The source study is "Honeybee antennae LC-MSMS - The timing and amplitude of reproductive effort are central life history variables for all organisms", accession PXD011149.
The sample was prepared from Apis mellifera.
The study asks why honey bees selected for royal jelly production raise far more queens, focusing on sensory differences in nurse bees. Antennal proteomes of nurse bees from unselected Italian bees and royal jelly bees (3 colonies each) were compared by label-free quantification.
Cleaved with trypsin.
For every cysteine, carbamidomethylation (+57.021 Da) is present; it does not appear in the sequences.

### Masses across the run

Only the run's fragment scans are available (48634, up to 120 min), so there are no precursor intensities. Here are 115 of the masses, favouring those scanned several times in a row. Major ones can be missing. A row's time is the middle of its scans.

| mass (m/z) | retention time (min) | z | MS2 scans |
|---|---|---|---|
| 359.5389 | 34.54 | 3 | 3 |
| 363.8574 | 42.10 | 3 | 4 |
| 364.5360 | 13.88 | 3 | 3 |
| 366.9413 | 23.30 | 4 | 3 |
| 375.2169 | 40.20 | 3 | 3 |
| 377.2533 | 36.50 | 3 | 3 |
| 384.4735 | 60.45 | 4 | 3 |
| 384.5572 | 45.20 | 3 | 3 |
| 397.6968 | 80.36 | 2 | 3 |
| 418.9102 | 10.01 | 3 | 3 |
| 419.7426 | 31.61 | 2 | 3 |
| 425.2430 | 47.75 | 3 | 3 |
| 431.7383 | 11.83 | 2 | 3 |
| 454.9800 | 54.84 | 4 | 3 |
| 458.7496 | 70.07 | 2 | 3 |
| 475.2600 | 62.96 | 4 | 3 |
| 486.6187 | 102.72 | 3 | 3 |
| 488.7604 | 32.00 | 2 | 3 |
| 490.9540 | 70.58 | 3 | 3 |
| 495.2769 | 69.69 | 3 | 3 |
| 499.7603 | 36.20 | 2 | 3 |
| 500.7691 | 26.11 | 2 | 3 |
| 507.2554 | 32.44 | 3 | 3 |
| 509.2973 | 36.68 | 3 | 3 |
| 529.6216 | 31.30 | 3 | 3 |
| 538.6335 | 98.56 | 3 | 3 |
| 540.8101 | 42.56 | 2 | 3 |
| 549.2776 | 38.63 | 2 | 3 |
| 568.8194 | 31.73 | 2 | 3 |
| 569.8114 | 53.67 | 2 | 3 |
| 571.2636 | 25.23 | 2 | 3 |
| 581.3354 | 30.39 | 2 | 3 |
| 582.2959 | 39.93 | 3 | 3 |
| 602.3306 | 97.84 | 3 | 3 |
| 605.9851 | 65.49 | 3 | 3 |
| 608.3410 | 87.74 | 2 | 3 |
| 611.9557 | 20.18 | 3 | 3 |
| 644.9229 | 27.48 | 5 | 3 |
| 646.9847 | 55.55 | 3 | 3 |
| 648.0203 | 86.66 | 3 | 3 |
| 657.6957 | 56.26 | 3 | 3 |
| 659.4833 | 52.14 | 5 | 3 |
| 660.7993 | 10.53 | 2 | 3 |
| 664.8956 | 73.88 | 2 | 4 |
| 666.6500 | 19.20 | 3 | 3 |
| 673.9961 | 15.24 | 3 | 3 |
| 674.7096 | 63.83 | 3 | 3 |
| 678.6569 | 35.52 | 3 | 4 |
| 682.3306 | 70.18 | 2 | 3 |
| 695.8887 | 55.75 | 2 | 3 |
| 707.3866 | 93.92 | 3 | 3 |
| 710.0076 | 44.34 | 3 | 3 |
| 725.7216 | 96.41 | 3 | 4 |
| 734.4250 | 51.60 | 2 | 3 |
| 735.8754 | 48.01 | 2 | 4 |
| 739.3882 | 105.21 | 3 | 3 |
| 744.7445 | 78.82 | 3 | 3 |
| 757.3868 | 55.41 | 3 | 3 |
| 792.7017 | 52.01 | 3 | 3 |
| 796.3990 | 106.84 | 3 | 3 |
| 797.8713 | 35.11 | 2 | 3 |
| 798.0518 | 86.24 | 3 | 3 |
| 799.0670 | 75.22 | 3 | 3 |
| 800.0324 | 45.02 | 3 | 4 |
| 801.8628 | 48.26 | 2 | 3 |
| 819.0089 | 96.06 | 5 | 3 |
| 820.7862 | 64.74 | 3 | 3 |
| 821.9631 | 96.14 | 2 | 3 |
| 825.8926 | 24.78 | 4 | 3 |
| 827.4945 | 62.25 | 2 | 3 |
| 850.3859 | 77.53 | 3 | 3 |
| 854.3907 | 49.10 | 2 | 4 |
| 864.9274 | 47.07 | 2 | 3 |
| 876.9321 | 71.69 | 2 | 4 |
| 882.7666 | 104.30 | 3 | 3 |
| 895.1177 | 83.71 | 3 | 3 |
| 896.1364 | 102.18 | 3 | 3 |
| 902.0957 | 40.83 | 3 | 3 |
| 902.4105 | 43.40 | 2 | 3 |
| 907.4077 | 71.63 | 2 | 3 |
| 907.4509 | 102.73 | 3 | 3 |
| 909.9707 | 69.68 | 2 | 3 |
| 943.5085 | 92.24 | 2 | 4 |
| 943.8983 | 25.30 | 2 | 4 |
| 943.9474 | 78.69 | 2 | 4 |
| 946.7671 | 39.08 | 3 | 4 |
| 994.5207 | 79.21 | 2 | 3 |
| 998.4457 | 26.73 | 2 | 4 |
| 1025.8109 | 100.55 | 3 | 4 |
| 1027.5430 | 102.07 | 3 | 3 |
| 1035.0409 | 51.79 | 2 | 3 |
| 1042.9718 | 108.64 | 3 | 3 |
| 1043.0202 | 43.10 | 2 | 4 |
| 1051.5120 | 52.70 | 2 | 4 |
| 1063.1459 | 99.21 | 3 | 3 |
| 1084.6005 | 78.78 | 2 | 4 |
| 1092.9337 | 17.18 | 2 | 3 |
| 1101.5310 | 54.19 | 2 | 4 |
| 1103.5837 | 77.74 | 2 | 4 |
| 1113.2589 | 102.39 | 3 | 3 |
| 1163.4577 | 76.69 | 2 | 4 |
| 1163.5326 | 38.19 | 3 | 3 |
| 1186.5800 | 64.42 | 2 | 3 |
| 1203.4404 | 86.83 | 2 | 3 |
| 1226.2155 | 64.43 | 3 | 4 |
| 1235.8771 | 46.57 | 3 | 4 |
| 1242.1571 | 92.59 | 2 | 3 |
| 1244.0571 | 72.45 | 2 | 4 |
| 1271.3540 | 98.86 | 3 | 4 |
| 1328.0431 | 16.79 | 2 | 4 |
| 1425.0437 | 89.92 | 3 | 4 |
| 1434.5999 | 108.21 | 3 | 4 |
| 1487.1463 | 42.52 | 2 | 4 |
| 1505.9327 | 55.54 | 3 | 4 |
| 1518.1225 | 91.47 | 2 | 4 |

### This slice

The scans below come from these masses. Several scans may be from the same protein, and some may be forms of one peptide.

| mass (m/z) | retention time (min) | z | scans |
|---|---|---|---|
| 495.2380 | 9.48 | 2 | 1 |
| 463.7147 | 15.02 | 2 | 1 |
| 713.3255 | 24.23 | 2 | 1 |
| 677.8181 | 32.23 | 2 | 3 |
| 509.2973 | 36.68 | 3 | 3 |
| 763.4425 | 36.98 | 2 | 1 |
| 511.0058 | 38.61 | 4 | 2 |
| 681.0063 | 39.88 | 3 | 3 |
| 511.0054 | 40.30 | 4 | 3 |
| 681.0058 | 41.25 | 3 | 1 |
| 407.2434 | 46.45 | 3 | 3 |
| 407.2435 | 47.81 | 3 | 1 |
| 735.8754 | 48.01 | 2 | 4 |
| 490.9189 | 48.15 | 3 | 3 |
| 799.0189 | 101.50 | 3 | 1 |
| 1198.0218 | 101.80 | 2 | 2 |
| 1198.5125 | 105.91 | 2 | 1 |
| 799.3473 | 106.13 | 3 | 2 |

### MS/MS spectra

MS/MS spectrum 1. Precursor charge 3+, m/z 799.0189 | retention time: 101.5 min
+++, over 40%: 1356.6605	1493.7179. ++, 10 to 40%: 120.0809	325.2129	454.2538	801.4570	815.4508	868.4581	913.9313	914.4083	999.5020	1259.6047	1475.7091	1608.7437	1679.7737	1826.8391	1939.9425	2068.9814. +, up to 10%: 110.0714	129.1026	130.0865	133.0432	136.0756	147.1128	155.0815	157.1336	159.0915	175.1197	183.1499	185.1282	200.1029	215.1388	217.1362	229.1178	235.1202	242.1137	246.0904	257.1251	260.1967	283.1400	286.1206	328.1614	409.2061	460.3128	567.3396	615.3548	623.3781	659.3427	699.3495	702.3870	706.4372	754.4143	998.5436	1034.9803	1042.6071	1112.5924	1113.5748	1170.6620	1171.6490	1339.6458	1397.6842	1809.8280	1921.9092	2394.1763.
Assignments: {"999.5020": "y8", "868.4581": "y7", "120.0809": "imm F", "136.0756": "imm Y", "147.1128": "y1", "1112.5924": "y9", "129.1026": "y1-H2O", "623.3781": "y5", "1397.6842": "y12", "754.4143": "y6", "130.0865": "y1-NH3", "460.3128": "y4", "260.1967": "y2", "699.3495": "y12²⁺", "133.0432": "imm C(cam)"}
Shortlist:
* NGSQCGFCSPGMIMNMYSLLK (confidence 0.90)

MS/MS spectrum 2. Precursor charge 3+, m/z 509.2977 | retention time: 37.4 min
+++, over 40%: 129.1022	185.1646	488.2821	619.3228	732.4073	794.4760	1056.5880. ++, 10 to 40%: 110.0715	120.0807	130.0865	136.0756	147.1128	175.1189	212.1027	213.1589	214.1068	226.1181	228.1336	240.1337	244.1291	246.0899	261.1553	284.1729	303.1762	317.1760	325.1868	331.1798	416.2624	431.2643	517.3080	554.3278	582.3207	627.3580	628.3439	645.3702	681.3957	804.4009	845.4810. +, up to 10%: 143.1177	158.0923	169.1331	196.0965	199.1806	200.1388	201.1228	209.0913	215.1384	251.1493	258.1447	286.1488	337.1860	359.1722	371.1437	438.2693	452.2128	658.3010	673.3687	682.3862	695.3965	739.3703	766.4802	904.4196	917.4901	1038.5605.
Assignments: {"129.1022": "y1-H2O", "619.3228": "y6", "185.1646": "a2", "488.2821": "y5", "732.4073": "y7", "794.4760": "b7", "1056.5880": "y10", "261.1553": "y2", "325.1868": "int(PNI)", "212.1027": "int(PN)", "240.1337": "int(EK-H2O)", "681.3957": "b6", "213.1589": "b2", "244.1291": "y2-NH3", "147.1128": "y1", "130.0865": "y1-NH3", "246.0899": "int(MGG)", "431.2643": "y4", "228.1336": "int(NI)", "438.2693": "int(PNII)", "258.1447": "int(EK)", "766.4802": "a7", "359.1722": "int(IMGG)", "200.1388": "int(NI-CO)"}
Shortlist:
* VLEKPNIIMGGINK (confidence 0.99)

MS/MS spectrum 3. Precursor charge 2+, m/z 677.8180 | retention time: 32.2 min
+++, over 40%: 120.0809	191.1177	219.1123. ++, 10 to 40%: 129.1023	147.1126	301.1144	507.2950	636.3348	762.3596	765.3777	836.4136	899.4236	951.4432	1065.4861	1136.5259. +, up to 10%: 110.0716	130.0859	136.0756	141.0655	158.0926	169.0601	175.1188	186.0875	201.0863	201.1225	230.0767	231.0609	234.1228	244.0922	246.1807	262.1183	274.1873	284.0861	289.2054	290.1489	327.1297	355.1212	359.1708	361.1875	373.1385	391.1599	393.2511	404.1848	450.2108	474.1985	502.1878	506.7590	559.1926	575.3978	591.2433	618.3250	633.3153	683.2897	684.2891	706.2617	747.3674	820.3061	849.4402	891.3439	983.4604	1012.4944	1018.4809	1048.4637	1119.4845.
Assignments: {"120.0809": "imm F", "191.1177": "a2", "219.1123": "b2", "836.4136": "y7", "1136.5259": "y10", "951.4432": "y8", "1065.4861": "y9", "765.3777": "y6", "636.3348": "y5", "507.2950": "y4", "301.1144": "int(AND)", "147.1126": "y1", "129.1023": "y1-H2O", "1119.4845": "y10-NH3", "393.2511": "y3", "186.0875": "int(AN)", "130.0859": "y1-NH3", "290.1489": "b3", "246.1807": "y2", "1048.4637": "y9-NH3", "230.0767": "int(ND)", "391.1599": "int(ENF)", "502.1878": "b5-NH3", "158.0926": "int(AN-CO)", "262.1183": "int(NF)", "747.3674": "y6-H2O", "618.3250": "y5-H2O", "244.0922": "int(EN)", "201.0863": "int(AE)", "234.1228": "int(NF-CO)", "361.1875": "int(NFV)"}
Shortlist:
* AFANDAEENFVK (confidence 0.99)

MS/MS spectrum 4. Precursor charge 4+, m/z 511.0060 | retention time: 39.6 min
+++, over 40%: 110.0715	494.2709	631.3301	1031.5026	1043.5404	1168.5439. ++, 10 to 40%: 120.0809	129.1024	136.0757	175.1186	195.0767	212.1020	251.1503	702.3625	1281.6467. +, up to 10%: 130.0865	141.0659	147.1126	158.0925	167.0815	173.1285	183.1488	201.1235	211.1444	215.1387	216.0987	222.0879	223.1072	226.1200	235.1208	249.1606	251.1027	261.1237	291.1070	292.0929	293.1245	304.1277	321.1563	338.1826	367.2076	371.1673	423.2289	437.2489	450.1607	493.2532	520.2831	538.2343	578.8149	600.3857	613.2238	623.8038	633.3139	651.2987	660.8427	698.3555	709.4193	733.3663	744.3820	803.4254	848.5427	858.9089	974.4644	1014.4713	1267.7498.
Assignments: {"1168.5439": "y11", "631.3301": "y5", "110.0715": "imm H", "1031.5026": "y10", "494.2709": "y4", "136.0757": "imm Y", "175.1186": "y1", "1281.6467": "y12", "702.3625": "y6", "251.1503": "int(LH)", "212.1020": "b2", "195.0767": "b2-NH3", "974.4644": "y9", "158.0925": "y1-NH3", "223.1072": "int(SY-CO)", "251.1027": "int(SY)", "803.4254": "y7", "1014.4713": "y10-NH3", "216.0987": "int(NT)", "321.1563": "y2-NH3", "437.2489": "y3", "338.1826": "y2"}
Shortlist:
* NPNASYILHGGNTAHGVYR (confidence 0.99)

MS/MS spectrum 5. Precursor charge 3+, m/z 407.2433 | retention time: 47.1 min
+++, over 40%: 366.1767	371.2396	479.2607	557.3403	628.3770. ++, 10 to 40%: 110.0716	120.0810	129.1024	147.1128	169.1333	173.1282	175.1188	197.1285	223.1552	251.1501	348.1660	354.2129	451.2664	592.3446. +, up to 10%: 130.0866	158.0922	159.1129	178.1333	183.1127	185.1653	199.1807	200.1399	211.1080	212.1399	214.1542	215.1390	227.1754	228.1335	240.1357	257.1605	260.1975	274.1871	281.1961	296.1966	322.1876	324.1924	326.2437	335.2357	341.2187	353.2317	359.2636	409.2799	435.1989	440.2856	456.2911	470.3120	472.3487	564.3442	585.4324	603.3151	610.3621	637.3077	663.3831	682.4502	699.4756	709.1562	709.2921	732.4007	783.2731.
Assignments: {"371.2396": "y3", "479.2607": "b4", "628.3770": "y6", "557.3403": "y5", "366.1767": "b3", "110.0716": "imm H", "175.1188": "y1", "354.2129": "y3-NH3", "592.3446": "b5", "348.1660": "b3-H2O", "223.1552": "a2", "251.1501": "b2", "451.2664": "a4", "197.1285": "int(VP)", "169.1333": "int(VP-CO)", "470.3120": "y4", "732.4007": "b7-H2O", "274.1871": "y2", "663.3831": "b6", "610.3621": "y6-H2O", "227.1754": "int(LI)", "158.0922": "y1-NH3", "257.1605": "y2-NH3", "296.1966": "int(VPV)", "353.2317": "y3-H2O", "199.1807": "int(LI-CO)", "240.1357": "b4²⁺"}
Shortlist:
* HIDLIASVPVR (confidence 0.99)

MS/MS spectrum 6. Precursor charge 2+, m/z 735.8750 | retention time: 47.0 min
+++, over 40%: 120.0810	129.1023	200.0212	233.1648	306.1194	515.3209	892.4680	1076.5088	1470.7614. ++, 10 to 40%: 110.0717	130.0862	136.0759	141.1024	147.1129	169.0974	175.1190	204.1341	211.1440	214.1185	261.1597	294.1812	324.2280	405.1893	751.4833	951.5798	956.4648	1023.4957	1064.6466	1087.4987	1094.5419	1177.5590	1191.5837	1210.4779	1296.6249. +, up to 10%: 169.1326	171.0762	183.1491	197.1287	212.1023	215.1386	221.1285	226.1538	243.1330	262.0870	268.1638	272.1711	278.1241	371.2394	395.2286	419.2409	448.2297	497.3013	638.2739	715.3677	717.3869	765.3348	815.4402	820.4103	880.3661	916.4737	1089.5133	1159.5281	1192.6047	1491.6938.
Assignments: {"120.0810": "imm F", "1076.5088": "b9", "129.1023": "y1-H2O", "147.1129": "y1", "130.0862": "y1-NH3", "294.1812": "y2", "324.2280": "int(PIL)", "136.0759": "imm Y", "1177.5590": "b10", "395.2286": "y3", "262.0870": "b2", "638.2739": "b5"}
Shortlist:
* CTGYRPILDTFK (confidence 0.90)

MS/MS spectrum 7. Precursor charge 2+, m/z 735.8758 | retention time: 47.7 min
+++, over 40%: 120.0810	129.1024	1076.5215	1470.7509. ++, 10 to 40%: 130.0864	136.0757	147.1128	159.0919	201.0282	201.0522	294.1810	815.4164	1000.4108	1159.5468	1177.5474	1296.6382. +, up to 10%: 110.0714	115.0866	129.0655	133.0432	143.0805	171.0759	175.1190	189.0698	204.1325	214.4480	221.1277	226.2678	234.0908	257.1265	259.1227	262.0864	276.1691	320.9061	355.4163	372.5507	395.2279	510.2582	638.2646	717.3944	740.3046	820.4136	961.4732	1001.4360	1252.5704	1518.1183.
The same precursor as scan 6. Shared peaks include scan 6's b2, b5, b9, b10, y1, y2 and y3.
Assignments: {"1076.5215": "b9", "120.0810": "imm F", "129.1024": "y1-H2O", "147.1128": "y1", "130.0864": "y1-NH3", "1177.5474": "b10", "294.1810": "y2", "136.0757": "imm Y", "1159.5468": "b10-H2O", "395.2279": "y3", "961.4732": "b8", "638.2646": "b5", "234.0908": "a2", "133.0432": "a1", "510.2582": "y4", "262.0864": "b2", "276.1691": "y2-H2O"}
Shortlist:
* CTGYRPILDTFK (confidence 0.99)

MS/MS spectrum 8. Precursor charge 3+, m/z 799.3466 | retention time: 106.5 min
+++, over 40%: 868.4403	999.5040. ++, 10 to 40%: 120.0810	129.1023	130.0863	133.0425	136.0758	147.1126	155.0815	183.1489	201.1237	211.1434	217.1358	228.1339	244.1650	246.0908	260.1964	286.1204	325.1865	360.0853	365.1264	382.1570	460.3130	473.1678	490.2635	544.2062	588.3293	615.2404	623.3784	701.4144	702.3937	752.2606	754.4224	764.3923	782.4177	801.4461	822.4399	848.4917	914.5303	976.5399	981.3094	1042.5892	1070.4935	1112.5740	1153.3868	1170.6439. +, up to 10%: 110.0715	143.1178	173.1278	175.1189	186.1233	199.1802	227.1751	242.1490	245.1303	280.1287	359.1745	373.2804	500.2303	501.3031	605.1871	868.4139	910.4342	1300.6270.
Relative to scan 1, this peptide measures about 0.98 Da heavier. The peaks in common include scan 1's y1, y2, y4, y5, y6, y8 and y9.
Assignments: {"999.5040": "y8", "120.0810": "imm F", "129.1023": "y1-H2O", "460.3130": "y4", "623.3784": "y5", "1112.5740": "y9", "136.0758": "imm Y", "147.1126": "y1", "754.4224": "y6", "260.1964": "y2", "1153.3868": "b11", "286.1204": "int(PGM)", "133.0425": "imm C(cam)", "130.0863": "y1-NH3", "752.2606": "b7", "365.1264": "int(CGF)", "981.3094": "b9-H2O", "373.2804": "y3", "359.1745": "int(IMN)", "1300.6270": "y11", "605.1871": "b6"}
Shortlist:
* N(deam)GSQCGFCSPGMIMNMYSLLK (confidence 0.98)

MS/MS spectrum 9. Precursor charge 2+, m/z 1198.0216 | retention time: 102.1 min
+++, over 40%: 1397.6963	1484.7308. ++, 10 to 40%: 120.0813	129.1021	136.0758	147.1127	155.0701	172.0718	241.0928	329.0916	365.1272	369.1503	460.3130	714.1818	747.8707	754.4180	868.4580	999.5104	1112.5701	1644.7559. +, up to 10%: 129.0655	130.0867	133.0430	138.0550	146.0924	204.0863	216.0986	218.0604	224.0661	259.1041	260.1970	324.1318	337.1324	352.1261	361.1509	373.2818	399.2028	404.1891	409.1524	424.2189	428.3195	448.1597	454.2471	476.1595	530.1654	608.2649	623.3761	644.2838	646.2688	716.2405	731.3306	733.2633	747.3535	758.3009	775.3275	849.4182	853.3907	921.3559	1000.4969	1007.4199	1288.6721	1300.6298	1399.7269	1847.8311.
The same neutral mass as scan 1, at another charge. The peaks in common include scan 1's y1, y2, y4, y5, y6, y7, y8 and y12.
Assignments: {"1397.6963": "y12", "1484.7308": "y13", "999.5104": "y8", "868.4580": "y7", "365.1272": "int(CGF)", "460.3130": "y4", "754.4180": "y6", "369.1503": "b4-H2O", "241.0928": "b3-H2O", "172.0718": "b2", "1644.7559": "y14", "120.0813": "imm F", "147.1127": "y1", "129.1021": "y1-H2O", "136.0758": "imm Y", "623.3761": "y5", "259.1041": "b3", "216.0986": "int(SQ)", "130.0867": "y1-NH3", "399.2028": "int(PGMI)", "260.1970": "y2", "733.2633": "b7-H2O", "373.2818": "y3", "133.0430": "imm C(cam)", "218.0604": "int(CG)", "409.1524": "int(NMY)", "530.1654": "b5-NH3"}
Shortlist:
* NGSQCGFCSPGMIMNMYSLLK (confidence 0.99)

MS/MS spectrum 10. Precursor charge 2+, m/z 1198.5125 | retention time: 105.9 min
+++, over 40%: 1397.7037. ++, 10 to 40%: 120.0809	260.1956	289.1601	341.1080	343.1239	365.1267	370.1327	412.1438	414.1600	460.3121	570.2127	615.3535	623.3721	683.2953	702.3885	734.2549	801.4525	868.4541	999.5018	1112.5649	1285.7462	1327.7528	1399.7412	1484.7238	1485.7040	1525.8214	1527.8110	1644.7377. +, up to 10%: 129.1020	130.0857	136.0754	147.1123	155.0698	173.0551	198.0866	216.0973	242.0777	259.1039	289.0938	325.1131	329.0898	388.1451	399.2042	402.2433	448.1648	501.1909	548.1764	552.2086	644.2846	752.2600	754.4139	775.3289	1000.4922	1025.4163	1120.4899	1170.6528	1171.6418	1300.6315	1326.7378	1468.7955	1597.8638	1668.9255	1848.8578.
The same neutral mass as scan 8, in a different charge state. The peaks in common include that scan's y1, y2, y4, y5, y6, y8, y9 and y11.
Assignments: {"1397.7037": "y12", "1644.7377": "y14", "1484.7238": "y13", "868.4541": "y7", "365.1267": "int(CGF)", "460.3121": "y4", "999.5018": "y8", "1112.5649": "y9", "623.3721": "y5", "370.1327": "b4-H2O", "120.0809": "imm F", "260.1956": "y2", "734.2549": "b7-H2O", "129.1020": "y1-H2O", "644.2846": "int(PGMIMN)", "752.2600": "b7", "136.0754": "imm Y", "173.0551": "b2", "548.1764": "b5", "216.0973": "int(SQ)", "147.1123": "y1", "242.0777": "b3-H2O", "399.2042": "int(PGMI)", "754.4139": "y6", "388.1451": "b4", "198.0866": "int(SQ-H2O)", "289.0938": "int(QC)", "130.0857": "y1-NH3", "1300.6315": "y11", "1848.8578": "y16"}
Shortlist:
* N(deam)GSQCGFCSPGMIMNMYSLLK (confidence 0.98)

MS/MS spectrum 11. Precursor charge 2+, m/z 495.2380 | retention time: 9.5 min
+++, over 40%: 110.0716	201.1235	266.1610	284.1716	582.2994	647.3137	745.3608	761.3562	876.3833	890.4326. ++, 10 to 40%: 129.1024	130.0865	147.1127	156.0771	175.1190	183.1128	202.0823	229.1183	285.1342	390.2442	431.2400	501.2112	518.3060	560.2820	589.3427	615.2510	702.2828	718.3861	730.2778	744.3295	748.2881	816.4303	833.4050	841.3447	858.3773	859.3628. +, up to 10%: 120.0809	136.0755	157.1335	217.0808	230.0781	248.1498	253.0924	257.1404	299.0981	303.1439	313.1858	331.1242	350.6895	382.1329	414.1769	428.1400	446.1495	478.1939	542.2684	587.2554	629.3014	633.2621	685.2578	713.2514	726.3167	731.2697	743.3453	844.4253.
Assignments: {"876.3833": "y7", "761.3562": "y6", "284.1716": "y2", "110.0716": "imm H", "647.3137": "y5", "266.1610": "y2-H2O", "201.1235": "a2", "431.2400": "y3", "129.1024": "y1-H2O", "285.1342": "int(FH)", "229.1183": "b2", "147.1127": "y1", "130.0865": "y1-NH3", "744.3295": "y6-NH3", "859.3628": "y7-NH3", "560.2820": "y4", "858.3773": "y7-H2O", "501.2112": "int(SEFH)", "202.0823": "int(NS)", "257.1404": "int(FH-CO)", "414.1769": "int(EFH)", "743.3453": "y6-H2O", "542.2684": "y4-H2O", "446.1495": "int(DNSE)", "217.0808": "int(SE)", "230.0781": "int(DN)", "331.1242": "int(NSE)", "629.3014": "y5-H2O", "120.0809": "imm F", "478.1939": "int(NSEF)"}
Shortlist:
* LDNSEFHK (confidence 0.99)

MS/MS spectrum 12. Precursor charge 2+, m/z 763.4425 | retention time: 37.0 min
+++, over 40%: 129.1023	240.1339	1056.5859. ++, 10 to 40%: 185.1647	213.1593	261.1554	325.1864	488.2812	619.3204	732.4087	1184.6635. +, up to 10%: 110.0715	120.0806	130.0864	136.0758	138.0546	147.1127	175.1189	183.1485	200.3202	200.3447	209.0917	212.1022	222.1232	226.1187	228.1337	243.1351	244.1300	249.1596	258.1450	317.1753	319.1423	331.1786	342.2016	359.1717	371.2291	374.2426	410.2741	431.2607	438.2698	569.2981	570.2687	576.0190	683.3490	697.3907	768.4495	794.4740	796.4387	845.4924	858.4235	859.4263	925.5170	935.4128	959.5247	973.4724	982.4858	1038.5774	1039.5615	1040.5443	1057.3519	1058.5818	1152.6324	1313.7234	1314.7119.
Same neutral mass as scan 2, at another charge and at about the same time. Recurring here: that scan's b7, y1, y2, y4, y5, y6, y7 and y10.
Assignments: {"1056.5859": "y10", "129.1023": "y1-H2O", "240.1339": "int(EK-H2O)", "185.1647": "a2", "213.1593": "b2", "488.2812": "y5", "619.3204": "y6", "261.1554": "y2", "325.1864": "int(PNI)", "732.4087": "y7", "212.1022": "int(PN)", "959.5247": "y9", "258.1450": "int(EK)", "438.2698": "int(PNII)", "794.4740": "b7", "147.1127": "y1", "1039.5615": "y10-NH3", "243.1351": "int(LE)", "431.2607": "y4", "342.2016": "b3", "130.0864": "y1-NH3", "845.4924": "y8", "1313.7234": "y12", "228.1337": "int(NI)", "1152.6324": "b11", "359.1717": "int(IMGG)", "371.2291": "int(LEK)", "374.2426": "y3", "244.1300": "y2-NH3"}
Shortlist:
* VLEKPNIIMGGINK (confidence 0.99)

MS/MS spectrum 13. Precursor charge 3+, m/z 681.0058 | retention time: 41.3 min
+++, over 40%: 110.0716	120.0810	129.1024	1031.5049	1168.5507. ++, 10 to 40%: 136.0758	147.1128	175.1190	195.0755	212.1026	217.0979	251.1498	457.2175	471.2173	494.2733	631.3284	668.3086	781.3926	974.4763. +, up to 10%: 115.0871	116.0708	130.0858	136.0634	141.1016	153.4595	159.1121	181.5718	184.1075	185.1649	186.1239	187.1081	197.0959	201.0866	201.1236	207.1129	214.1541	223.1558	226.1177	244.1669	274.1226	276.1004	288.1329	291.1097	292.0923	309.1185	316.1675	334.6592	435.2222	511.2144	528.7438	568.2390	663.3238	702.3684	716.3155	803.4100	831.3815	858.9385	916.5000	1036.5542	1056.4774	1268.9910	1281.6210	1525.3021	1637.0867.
Same neutral mass as scan 4, in a different charge state, but 2 min later. The peaks in common include scan 4's y4, y5, y6, y7, y9, y10, y11 and y12.
Assignments: {"1168.5507": "y11", "1031.5049": "y10", "110.0716": "imm H", "212.1026": "b2", "175.1190": "y1", "136.0758": "imm Y", "251.1498": "int(LH)", "494.2733": "y4", "631.3284": "y5", "195.0755": "b2-NH3", "974.4763": "y9", "457.2175": "int(HGVY)", "803.4100": "y7", "309.1185": "b3-NH3", "702.3684": "y6", "1281.6210": "y12", "223.1558": "int(LH-CO)", "316.1675": "y5²⁺", "184.1075": "a2", "435.2222": "int(ASYI)"}
Shortlist:
* NPNASYILHGGNTAHGVYR (confidence 0.99)

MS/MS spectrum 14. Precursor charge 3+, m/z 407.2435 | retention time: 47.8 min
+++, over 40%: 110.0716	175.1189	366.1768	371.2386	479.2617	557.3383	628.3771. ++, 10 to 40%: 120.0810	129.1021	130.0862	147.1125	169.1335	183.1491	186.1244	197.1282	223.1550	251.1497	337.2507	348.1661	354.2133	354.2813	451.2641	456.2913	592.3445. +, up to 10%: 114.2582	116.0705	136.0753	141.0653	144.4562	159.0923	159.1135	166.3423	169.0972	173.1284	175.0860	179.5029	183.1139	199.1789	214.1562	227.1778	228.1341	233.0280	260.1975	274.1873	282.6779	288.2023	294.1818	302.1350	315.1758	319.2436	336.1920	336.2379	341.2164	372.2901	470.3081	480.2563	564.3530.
Same precursor as scan 5. The peaks in common include scan 5's b4, b5, y1, y2, y3, y4, y5 and y6.
Assignments: {"371.2386": "y3", "479.2617": "b4", "175.1189": "y1", "628.3771": "y6", "557.3383": "y5", "366.1768": "b3", "110.0716": "imm H", "223.1550": "a2", "251.1497": "b2", "592.3445": "b5", "169.1335": "int(VP-CO)", "354.2133": "y3-NH3", "348.1661": "b3-H2O", "451.2641": "a4", "197.1282": "int(VP)", "186.1244": "y3²⁺", "470.3081": "y4", "564.3530": "a5", "274.1873": "y2"}
Shortlist:
* HIDLIASVPVR (confidence 0.99)

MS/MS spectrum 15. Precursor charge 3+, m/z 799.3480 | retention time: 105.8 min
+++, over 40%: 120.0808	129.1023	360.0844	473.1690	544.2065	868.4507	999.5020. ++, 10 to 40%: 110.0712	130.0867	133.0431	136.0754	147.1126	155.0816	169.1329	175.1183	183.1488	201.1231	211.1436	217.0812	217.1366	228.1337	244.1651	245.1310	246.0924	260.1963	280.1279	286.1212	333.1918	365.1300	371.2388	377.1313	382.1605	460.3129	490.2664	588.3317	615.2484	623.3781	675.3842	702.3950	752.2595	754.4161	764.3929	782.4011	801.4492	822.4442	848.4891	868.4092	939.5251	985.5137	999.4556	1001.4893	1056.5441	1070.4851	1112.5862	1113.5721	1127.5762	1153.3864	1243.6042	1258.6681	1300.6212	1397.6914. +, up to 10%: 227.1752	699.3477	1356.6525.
Same precursor as scan 8. Recurring here: scan 8's y1, y2, y4, y5, y6, y8, y9 and y11.
Assignments: {"999.5020": "y8", "868.4507": "y7", "120.0808": "imm F", "129.1023": "y1-H2O", "136.0754": "imm Y", "460.3129": "y4", "623.3781": "y5", "147.1126": "y1", "1153.3864": "b11", "754.4161": "y6", "1112.5862": "y9", "286.1212": "int(PGM)", "260.1963": "y2", "130.0867": "y1-NH3", "1397.6914": "y12", "133.0431": "imm C(cam)", "752.2595": "b7", "1300.6212": "y11", "1243.6042": "y10", "377.1313": "int(MNM)", "699.3477": "y12²⁺"}
Shortlist:
* N(deam)GSQCGFCSPGMIMNMYSLLK (confidence 0.85)

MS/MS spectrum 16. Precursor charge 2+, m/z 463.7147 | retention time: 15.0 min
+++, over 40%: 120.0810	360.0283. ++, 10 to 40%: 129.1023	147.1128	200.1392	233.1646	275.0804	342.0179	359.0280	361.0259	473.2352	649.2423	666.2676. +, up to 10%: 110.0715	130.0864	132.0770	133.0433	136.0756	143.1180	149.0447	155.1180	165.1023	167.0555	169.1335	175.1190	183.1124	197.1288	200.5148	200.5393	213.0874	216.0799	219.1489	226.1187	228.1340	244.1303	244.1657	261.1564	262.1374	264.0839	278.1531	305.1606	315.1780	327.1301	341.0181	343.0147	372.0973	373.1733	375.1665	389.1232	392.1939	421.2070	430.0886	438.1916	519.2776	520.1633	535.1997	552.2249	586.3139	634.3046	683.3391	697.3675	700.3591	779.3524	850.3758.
Assignments: {"120.0810": "imm F", "666.2676": "y5", "233.1646": "a2", "129.1023": "y1-H2O", "275.0804": "int(NC)", "200.1392": "int(LN-CO)", "147.1128": "y1", "649.2423": "y5-NH3", "389.1232": "int(NCN)", "779.3524": "y6", "552.2249": "y4", "261.1564": "b2", "130.0864": "y1-NH3", "392.1939": "y3", "228.1340": "int(LN)", "133.0433": "imm C(cam)", "278.1531": "y2", "375.1665": "y3-NH3", "535.1997": "y4-NH3", "520.1633": "int(NCNM)"}
Shortlist:
* FLNCNMK (confidence 0.99)

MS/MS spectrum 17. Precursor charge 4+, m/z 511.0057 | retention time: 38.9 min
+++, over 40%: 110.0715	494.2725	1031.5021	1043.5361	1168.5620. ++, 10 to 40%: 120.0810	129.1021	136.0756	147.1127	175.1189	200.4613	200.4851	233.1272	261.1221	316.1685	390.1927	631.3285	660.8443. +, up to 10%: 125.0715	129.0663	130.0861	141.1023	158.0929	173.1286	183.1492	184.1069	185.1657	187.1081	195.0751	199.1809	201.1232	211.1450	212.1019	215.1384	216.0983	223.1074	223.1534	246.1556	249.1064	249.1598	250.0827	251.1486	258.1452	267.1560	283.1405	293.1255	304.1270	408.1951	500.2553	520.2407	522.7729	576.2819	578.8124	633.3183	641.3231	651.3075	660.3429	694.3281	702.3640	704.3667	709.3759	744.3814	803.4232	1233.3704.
The same precursor as scan 4. Shared peaks include scan 4's b2, y1, y4, y5, y6, y7, y10 and y11.
Assignments: {"110.0715": "imm H", "1031.5021": "y10", "1168.5620": "y11", "494.2725": "y4", "136.0756": "imm Y", "631.3285": "y5", "175.1189": "y1", "316.1685": "y5²⁺", "390.1927": "y11³⁺", "158.0929": "y1-NH3", "576.2819": "y11-NH3²⁺", "702.3640": "y6", "251.1486": "int(LH)", "212.1019": "b2", "641.3231": "y12²⁺", "195.0751": "b2-NH3", "803.4232": "y7", "216.0983": "int(NT)", "223.1534": "int(LH-CO)", "283.1405": "int(PNA)", "184.1069": "a2"}
Shortlist:
* NPNASYILHGGNTAHGVYR (confidence 0.99)

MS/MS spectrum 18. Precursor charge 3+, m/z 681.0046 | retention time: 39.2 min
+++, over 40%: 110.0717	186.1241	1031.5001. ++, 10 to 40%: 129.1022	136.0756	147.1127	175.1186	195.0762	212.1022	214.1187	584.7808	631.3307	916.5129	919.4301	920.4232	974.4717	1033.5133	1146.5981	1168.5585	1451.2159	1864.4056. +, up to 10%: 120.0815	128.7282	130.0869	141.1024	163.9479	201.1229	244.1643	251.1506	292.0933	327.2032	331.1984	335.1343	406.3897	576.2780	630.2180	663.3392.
The same neutral mass as scan 17, in a different charge state and at about the same time. Shared peaks include that scan's b2, y1, y5, y10 and y11.
Assignments: {"1031.5001": "y10", "110.0717": "imm H", "175.1186": "y1", "212.1022": "b2", "1168.5585": "y11", "631.3307": "y5", "584.7808": "y11²⁺", "195.0762": "b2-NH3", "136.0756": "imm Y", "974.4717": "y9", "251.1506": "int(LH)"}
Shortlist:
* NPNASYILHGGNTAHGVYR (confidence 0.90)

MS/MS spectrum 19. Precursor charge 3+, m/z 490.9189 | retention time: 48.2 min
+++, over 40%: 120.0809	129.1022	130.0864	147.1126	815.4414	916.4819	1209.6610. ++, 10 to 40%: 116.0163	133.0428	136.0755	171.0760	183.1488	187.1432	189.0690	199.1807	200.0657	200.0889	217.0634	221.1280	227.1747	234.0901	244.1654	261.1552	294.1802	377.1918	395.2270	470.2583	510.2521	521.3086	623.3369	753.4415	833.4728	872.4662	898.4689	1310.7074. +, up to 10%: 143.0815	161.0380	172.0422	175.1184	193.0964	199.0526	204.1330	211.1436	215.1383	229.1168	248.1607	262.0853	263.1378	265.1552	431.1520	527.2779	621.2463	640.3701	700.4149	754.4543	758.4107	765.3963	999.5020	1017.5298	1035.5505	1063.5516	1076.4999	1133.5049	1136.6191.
Same neutral mass as scan 6, in a different charge state. Recurring here: scan 6's b2, b9, y1, y2 and y3.
Assignments: {"120.0809": "imm F", "1209.6610": "y10", "129.1022": "y1-H2O", "147.1126": "y1", "130.0864": "y1-NH3", "199.1807": "int(IL-CO)", "294.1802": "y2", "133.0428": "a1", "395.2270": "y3", "1310.7074": "y11", "136.0755": "imm Y", "234.0901": "a2", "227.1747": "int(IL)", "510.2521": "y4", "833.4728": "y7", "623.3369": "y5", "183.1488": "int(PI-CO)", "377.1918": "int(GYR)", "211.1436": "int(PI)", "1076.4999": "b9", "262.0853": "b2", "621.2463": "b5-NH3", "229.1168": "int(LD)"}
Shortlist:
* CTGYRPILDTFK (confidence 0.99)

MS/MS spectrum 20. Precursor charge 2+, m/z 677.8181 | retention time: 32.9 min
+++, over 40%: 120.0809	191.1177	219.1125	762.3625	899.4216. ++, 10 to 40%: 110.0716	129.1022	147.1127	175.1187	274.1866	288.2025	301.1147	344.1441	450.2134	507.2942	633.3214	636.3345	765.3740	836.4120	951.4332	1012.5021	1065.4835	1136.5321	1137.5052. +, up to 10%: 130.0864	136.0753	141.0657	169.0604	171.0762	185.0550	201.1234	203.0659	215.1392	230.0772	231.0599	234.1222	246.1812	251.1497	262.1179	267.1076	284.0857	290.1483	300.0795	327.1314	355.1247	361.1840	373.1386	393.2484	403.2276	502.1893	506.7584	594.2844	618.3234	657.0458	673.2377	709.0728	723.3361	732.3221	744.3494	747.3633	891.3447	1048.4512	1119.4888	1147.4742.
Same precursor as scan 3. Recurring here: scan 3's y3, y4, y5, y6, y7, y8, y9 and y10.
Assignments: {"120.0809": "imm F", "191.1177": "a2", "219.1125": "b2", "836.4120": "y7", "1065.4835": "y9", "765.3740": "y6", "951.4332": "y8", "1136.5321": "y10", "636.3345": "y5", "507.2942": "y4", "129.1022": "y1-H2O", "301.1147": "int(AND)", "147.1127": "y1", "130.0864": "y1-NH3", "246.1812": "y2", "393.2484": "y3", "1119.4888": "y10-NH3", "290.1483": "b3", "502.1893": "b5-NH3", "1048.4512": "y9-NH3", "747.3633": "y6-H2O", "618.3234": "y5-H2O", "234.1222": "int(NF-CO)", "262.1179": "int(NF)", "230.0772": "int(ND)", "361.1840": "int(NFV)"}
Shortlist:
* AFANDAEENFVK (confidence 0.99)

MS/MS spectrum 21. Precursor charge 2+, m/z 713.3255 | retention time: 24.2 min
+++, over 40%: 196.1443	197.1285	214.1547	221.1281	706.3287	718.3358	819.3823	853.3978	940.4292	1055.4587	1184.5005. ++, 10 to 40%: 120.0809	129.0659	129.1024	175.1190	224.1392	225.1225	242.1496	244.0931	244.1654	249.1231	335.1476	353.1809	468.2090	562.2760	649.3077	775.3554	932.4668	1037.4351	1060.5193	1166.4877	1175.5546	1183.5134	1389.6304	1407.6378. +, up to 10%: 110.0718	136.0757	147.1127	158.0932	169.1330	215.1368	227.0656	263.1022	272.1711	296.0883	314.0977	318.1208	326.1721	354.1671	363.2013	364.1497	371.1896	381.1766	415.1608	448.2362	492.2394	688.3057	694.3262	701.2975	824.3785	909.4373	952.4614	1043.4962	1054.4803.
Assignments: {"940.4292": "y8", "1184.5005": "y10", "706.3287": "y6", "853.3978": "y7", "1055.4587": "y9", "214.1547": "a2", "120.0809": "imm F", "175.1190": "y1", "649.3077": "y5", "1166.4877": "y10-H2O", "224.1392": "b2-H2O", "335.1476": "y2", "468.2090": "b4-H2O", "225.1225": "b2-NH3", "353.1809": "b3-H2O", "562.2760": "y4", "242.1496": "b2", "318.1208": "y2-NH3", "448.2362": "y3", "371.1896": "b3", "354.1671": "b3-NH3", "158.0932": "y1-NH3"}
Shortlist:
* QIEN(deam)SFGSNICR (confidence 0.99)

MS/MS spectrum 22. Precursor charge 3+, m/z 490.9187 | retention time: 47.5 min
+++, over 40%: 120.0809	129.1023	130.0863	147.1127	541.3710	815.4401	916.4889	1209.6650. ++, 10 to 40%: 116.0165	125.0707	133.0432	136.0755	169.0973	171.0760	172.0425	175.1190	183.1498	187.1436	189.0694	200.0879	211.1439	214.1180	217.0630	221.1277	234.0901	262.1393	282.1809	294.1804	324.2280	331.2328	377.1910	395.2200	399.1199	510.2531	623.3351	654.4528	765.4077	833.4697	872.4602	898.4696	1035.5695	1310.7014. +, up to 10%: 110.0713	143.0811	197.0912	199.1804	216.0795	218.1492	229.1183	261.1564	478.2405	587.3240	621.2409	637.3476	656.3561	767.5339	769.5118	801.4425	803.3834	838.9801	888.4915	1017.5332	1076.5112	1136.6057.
The same precursor as scan 19. Shared peaks include that scan's b9, y1, y2, y4, y5, y7, y10 and y11.
Assignments: {"120.0809": "imm F", "129.1023": "y1-H2O", "147.1127": "y1", "1209.6650": "y10", "130.0863": "y1-NH3", "133.0432": "a1", "294.1804": "y2", "1310.7014": "y11", "234.0901": "a2", "136.0755": "imm Y", "324.2280": "int(PIL)", "510.2531": "y4", "623.3351": "y5", "377.1910": "int(GYR)", "833.4697": "y7", "478.2405": "int(TGYR)", "1076.5112": "b9", "621.2409": "b5-NH3"}
Shortlist:
* CTGYRPILDTFK (confidence 0.99)

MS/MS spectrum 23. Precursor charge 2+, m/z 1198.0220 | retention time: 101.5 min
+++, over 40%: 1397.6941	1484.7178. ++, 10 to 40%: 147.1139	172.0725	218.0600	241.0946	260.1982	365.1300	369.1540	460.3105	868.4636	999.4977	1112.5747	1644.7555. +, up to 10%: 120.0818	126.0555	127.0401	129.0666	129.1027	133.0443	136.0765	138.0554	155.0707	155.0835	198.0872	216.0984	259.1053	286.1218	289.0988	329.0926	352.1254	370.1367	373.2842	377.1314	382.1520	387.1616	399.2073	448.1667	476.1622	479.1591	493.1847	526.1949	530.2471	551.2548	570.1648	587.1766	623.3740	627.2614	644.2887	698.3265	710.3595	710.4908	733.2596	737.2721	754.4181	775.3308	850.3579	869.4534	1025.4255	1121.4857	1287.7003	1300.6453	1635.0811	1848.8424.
The same precursor as scan 9. The peaks in common include that scan's y4, y5, y6, y7, y8, y12, y13 and y14.
Assignments: {"1397.6941": "y12", "1484.7178": "y13", "999.4977": "y8", "1112.5747": "y9", "460.3105": "y4", "365.1300": "int(CGF)", "868.4636": "y7", "369.1540": "b4-H2O", "172.0725": "b2", "241.0946": "b3-H2O", "260.1982": "y2", "147.1139": "y1", "1644.7555": "y14", "218.0600": "int(CG)", "754.4181": "y6", "733.2596": "b7-H2O", "1848.8424": "y16", "129.1027": "y1-H2O", "1300.6453": "y11", "623.3740": "y5", "644.2887": "int(PGMIMN)", "399.2073": "int(PGMI)", "120.0818": "imm F", "198.0872": "int(SQ-H2O)", "136.0765": "imm Y", "387.1616": "b4", "377.1314": "int(MNM)", "259.1053": "b3", "286.1218": "int(PGM)", "216.0984": "int(SQ)", "133.0443": "imm C(cam)", "370.1367": "b4-NH3", "587.1766": "b6-NH3", "493.1847": "int(QCGF)", "530.2471": "int(PGMIM)", "373.2842": "y3"}
Shortlist:
* NGSQCGFCSPGMIMNMYSLLK (confidence 0.99)

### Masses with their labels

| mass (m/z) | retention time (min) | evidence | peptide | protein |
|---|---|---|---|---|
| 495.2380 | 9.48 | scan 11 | LDNSEFHK | Indole-3-acetaldehyde oxidase (A0A7M7IGD2) |
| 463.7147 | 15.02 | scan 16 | FLNCNMK | Indole-3-acetaldehyde oxidase (A0A7M7IGD2) |
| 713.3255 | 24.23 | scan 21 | QIEN(deam)SFGSNICR | Indole-3-acetaldehyde oxidase (A0A7M7IGD2) |
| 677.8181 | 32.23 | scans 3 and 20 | AFANDAEENFVK | Indole-3-acetaldehyde oxidase (A0A7M7IGD2) |
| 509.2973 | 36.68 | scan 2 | VLEKPNIIMGGINK | Indole-3-acetaldehyde oxidase (A0A7M7IGD2) |
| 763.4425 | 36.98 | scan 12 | VLEKPNIIMGGINK | Indole-3-acetaldehyde oxidase (A0A7M7IGD2) |
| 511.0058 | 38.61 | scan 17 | NPNASYILHGGNTAHGVYR | Indole-3-acetaldehyde oxidase (A0A7M7IGD2) |
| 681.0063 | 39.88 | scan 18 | NPNASYILHGGNTAHGVYR | Indole-3-acetaldehyde oxidase (A0A7M7IGD2) |
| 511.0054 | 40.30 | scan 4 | NPNASYILHGGNTAHGVYR | Indole-3-acetaldehyde oxidase (A0A7M7IGD2) |
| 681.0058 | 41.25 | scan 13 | NPNASYILHGGNTAHGVYR | Indole-3-acetaldehyde oxidase (A0A7M7IGD2) |
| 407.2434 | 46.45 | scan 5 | HIDLIASVPVR | Indole-3-acetaldehyde oxidase (A0A7M7IGD2) |
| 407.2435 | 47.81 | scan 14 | HIDLIASVPVR | Indole-3-acetaldehyde oxidase (A0A7M7IGD2) |
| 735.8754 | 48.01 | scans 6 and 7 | CTGYRPILDTFK | Indole-3-acetaldehyde oxidase (A0A7M7IGD2) |
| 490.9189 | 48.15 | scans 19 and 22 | CTGYRPILDTFK | Indole-3-acetaldehyde oxidase (A0A7M7IGD2) |
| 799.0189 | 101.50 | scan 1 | NGSQCGFCSPGMIMNMYSLLK | Indole-3-acetaldehyde oxidase (A0A7M7IGD2) |
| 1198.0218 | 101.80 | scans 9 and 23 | NGSQCGFCSPGMIMNMYSLLK | Indole-3-acetaldehyde oxidase (A0A7M7IGD2) |
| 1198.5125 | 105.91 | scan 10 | N(deam)GSQCGFCSPGMIMNMYSLLK | Indole-3-acetaldehyde oxidase (A0A7M7IGD2) |
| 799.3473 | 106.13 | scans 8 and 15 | N(deam)GSQCGFCSPGMIMNMYSLLK | Indole-3-acetaldehyde oxidase (A0A7M7IGD2) |

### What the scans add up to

- Scans 1, 2, 3, 4, 5, 6, 7, 8, 9, 10, 11, 12, 13, 14, 15, 16, 17, 18, 19, 20, 21, 22 and 23: 9 peptides of Indole-3-acetaldehyde oxidase (LOC724933, A0A7M7IGD2). These scans cover residues 113-133, 141-176, 219-226, 240-258, 317-327, 377-383 and 431-444 of its 1270 residues.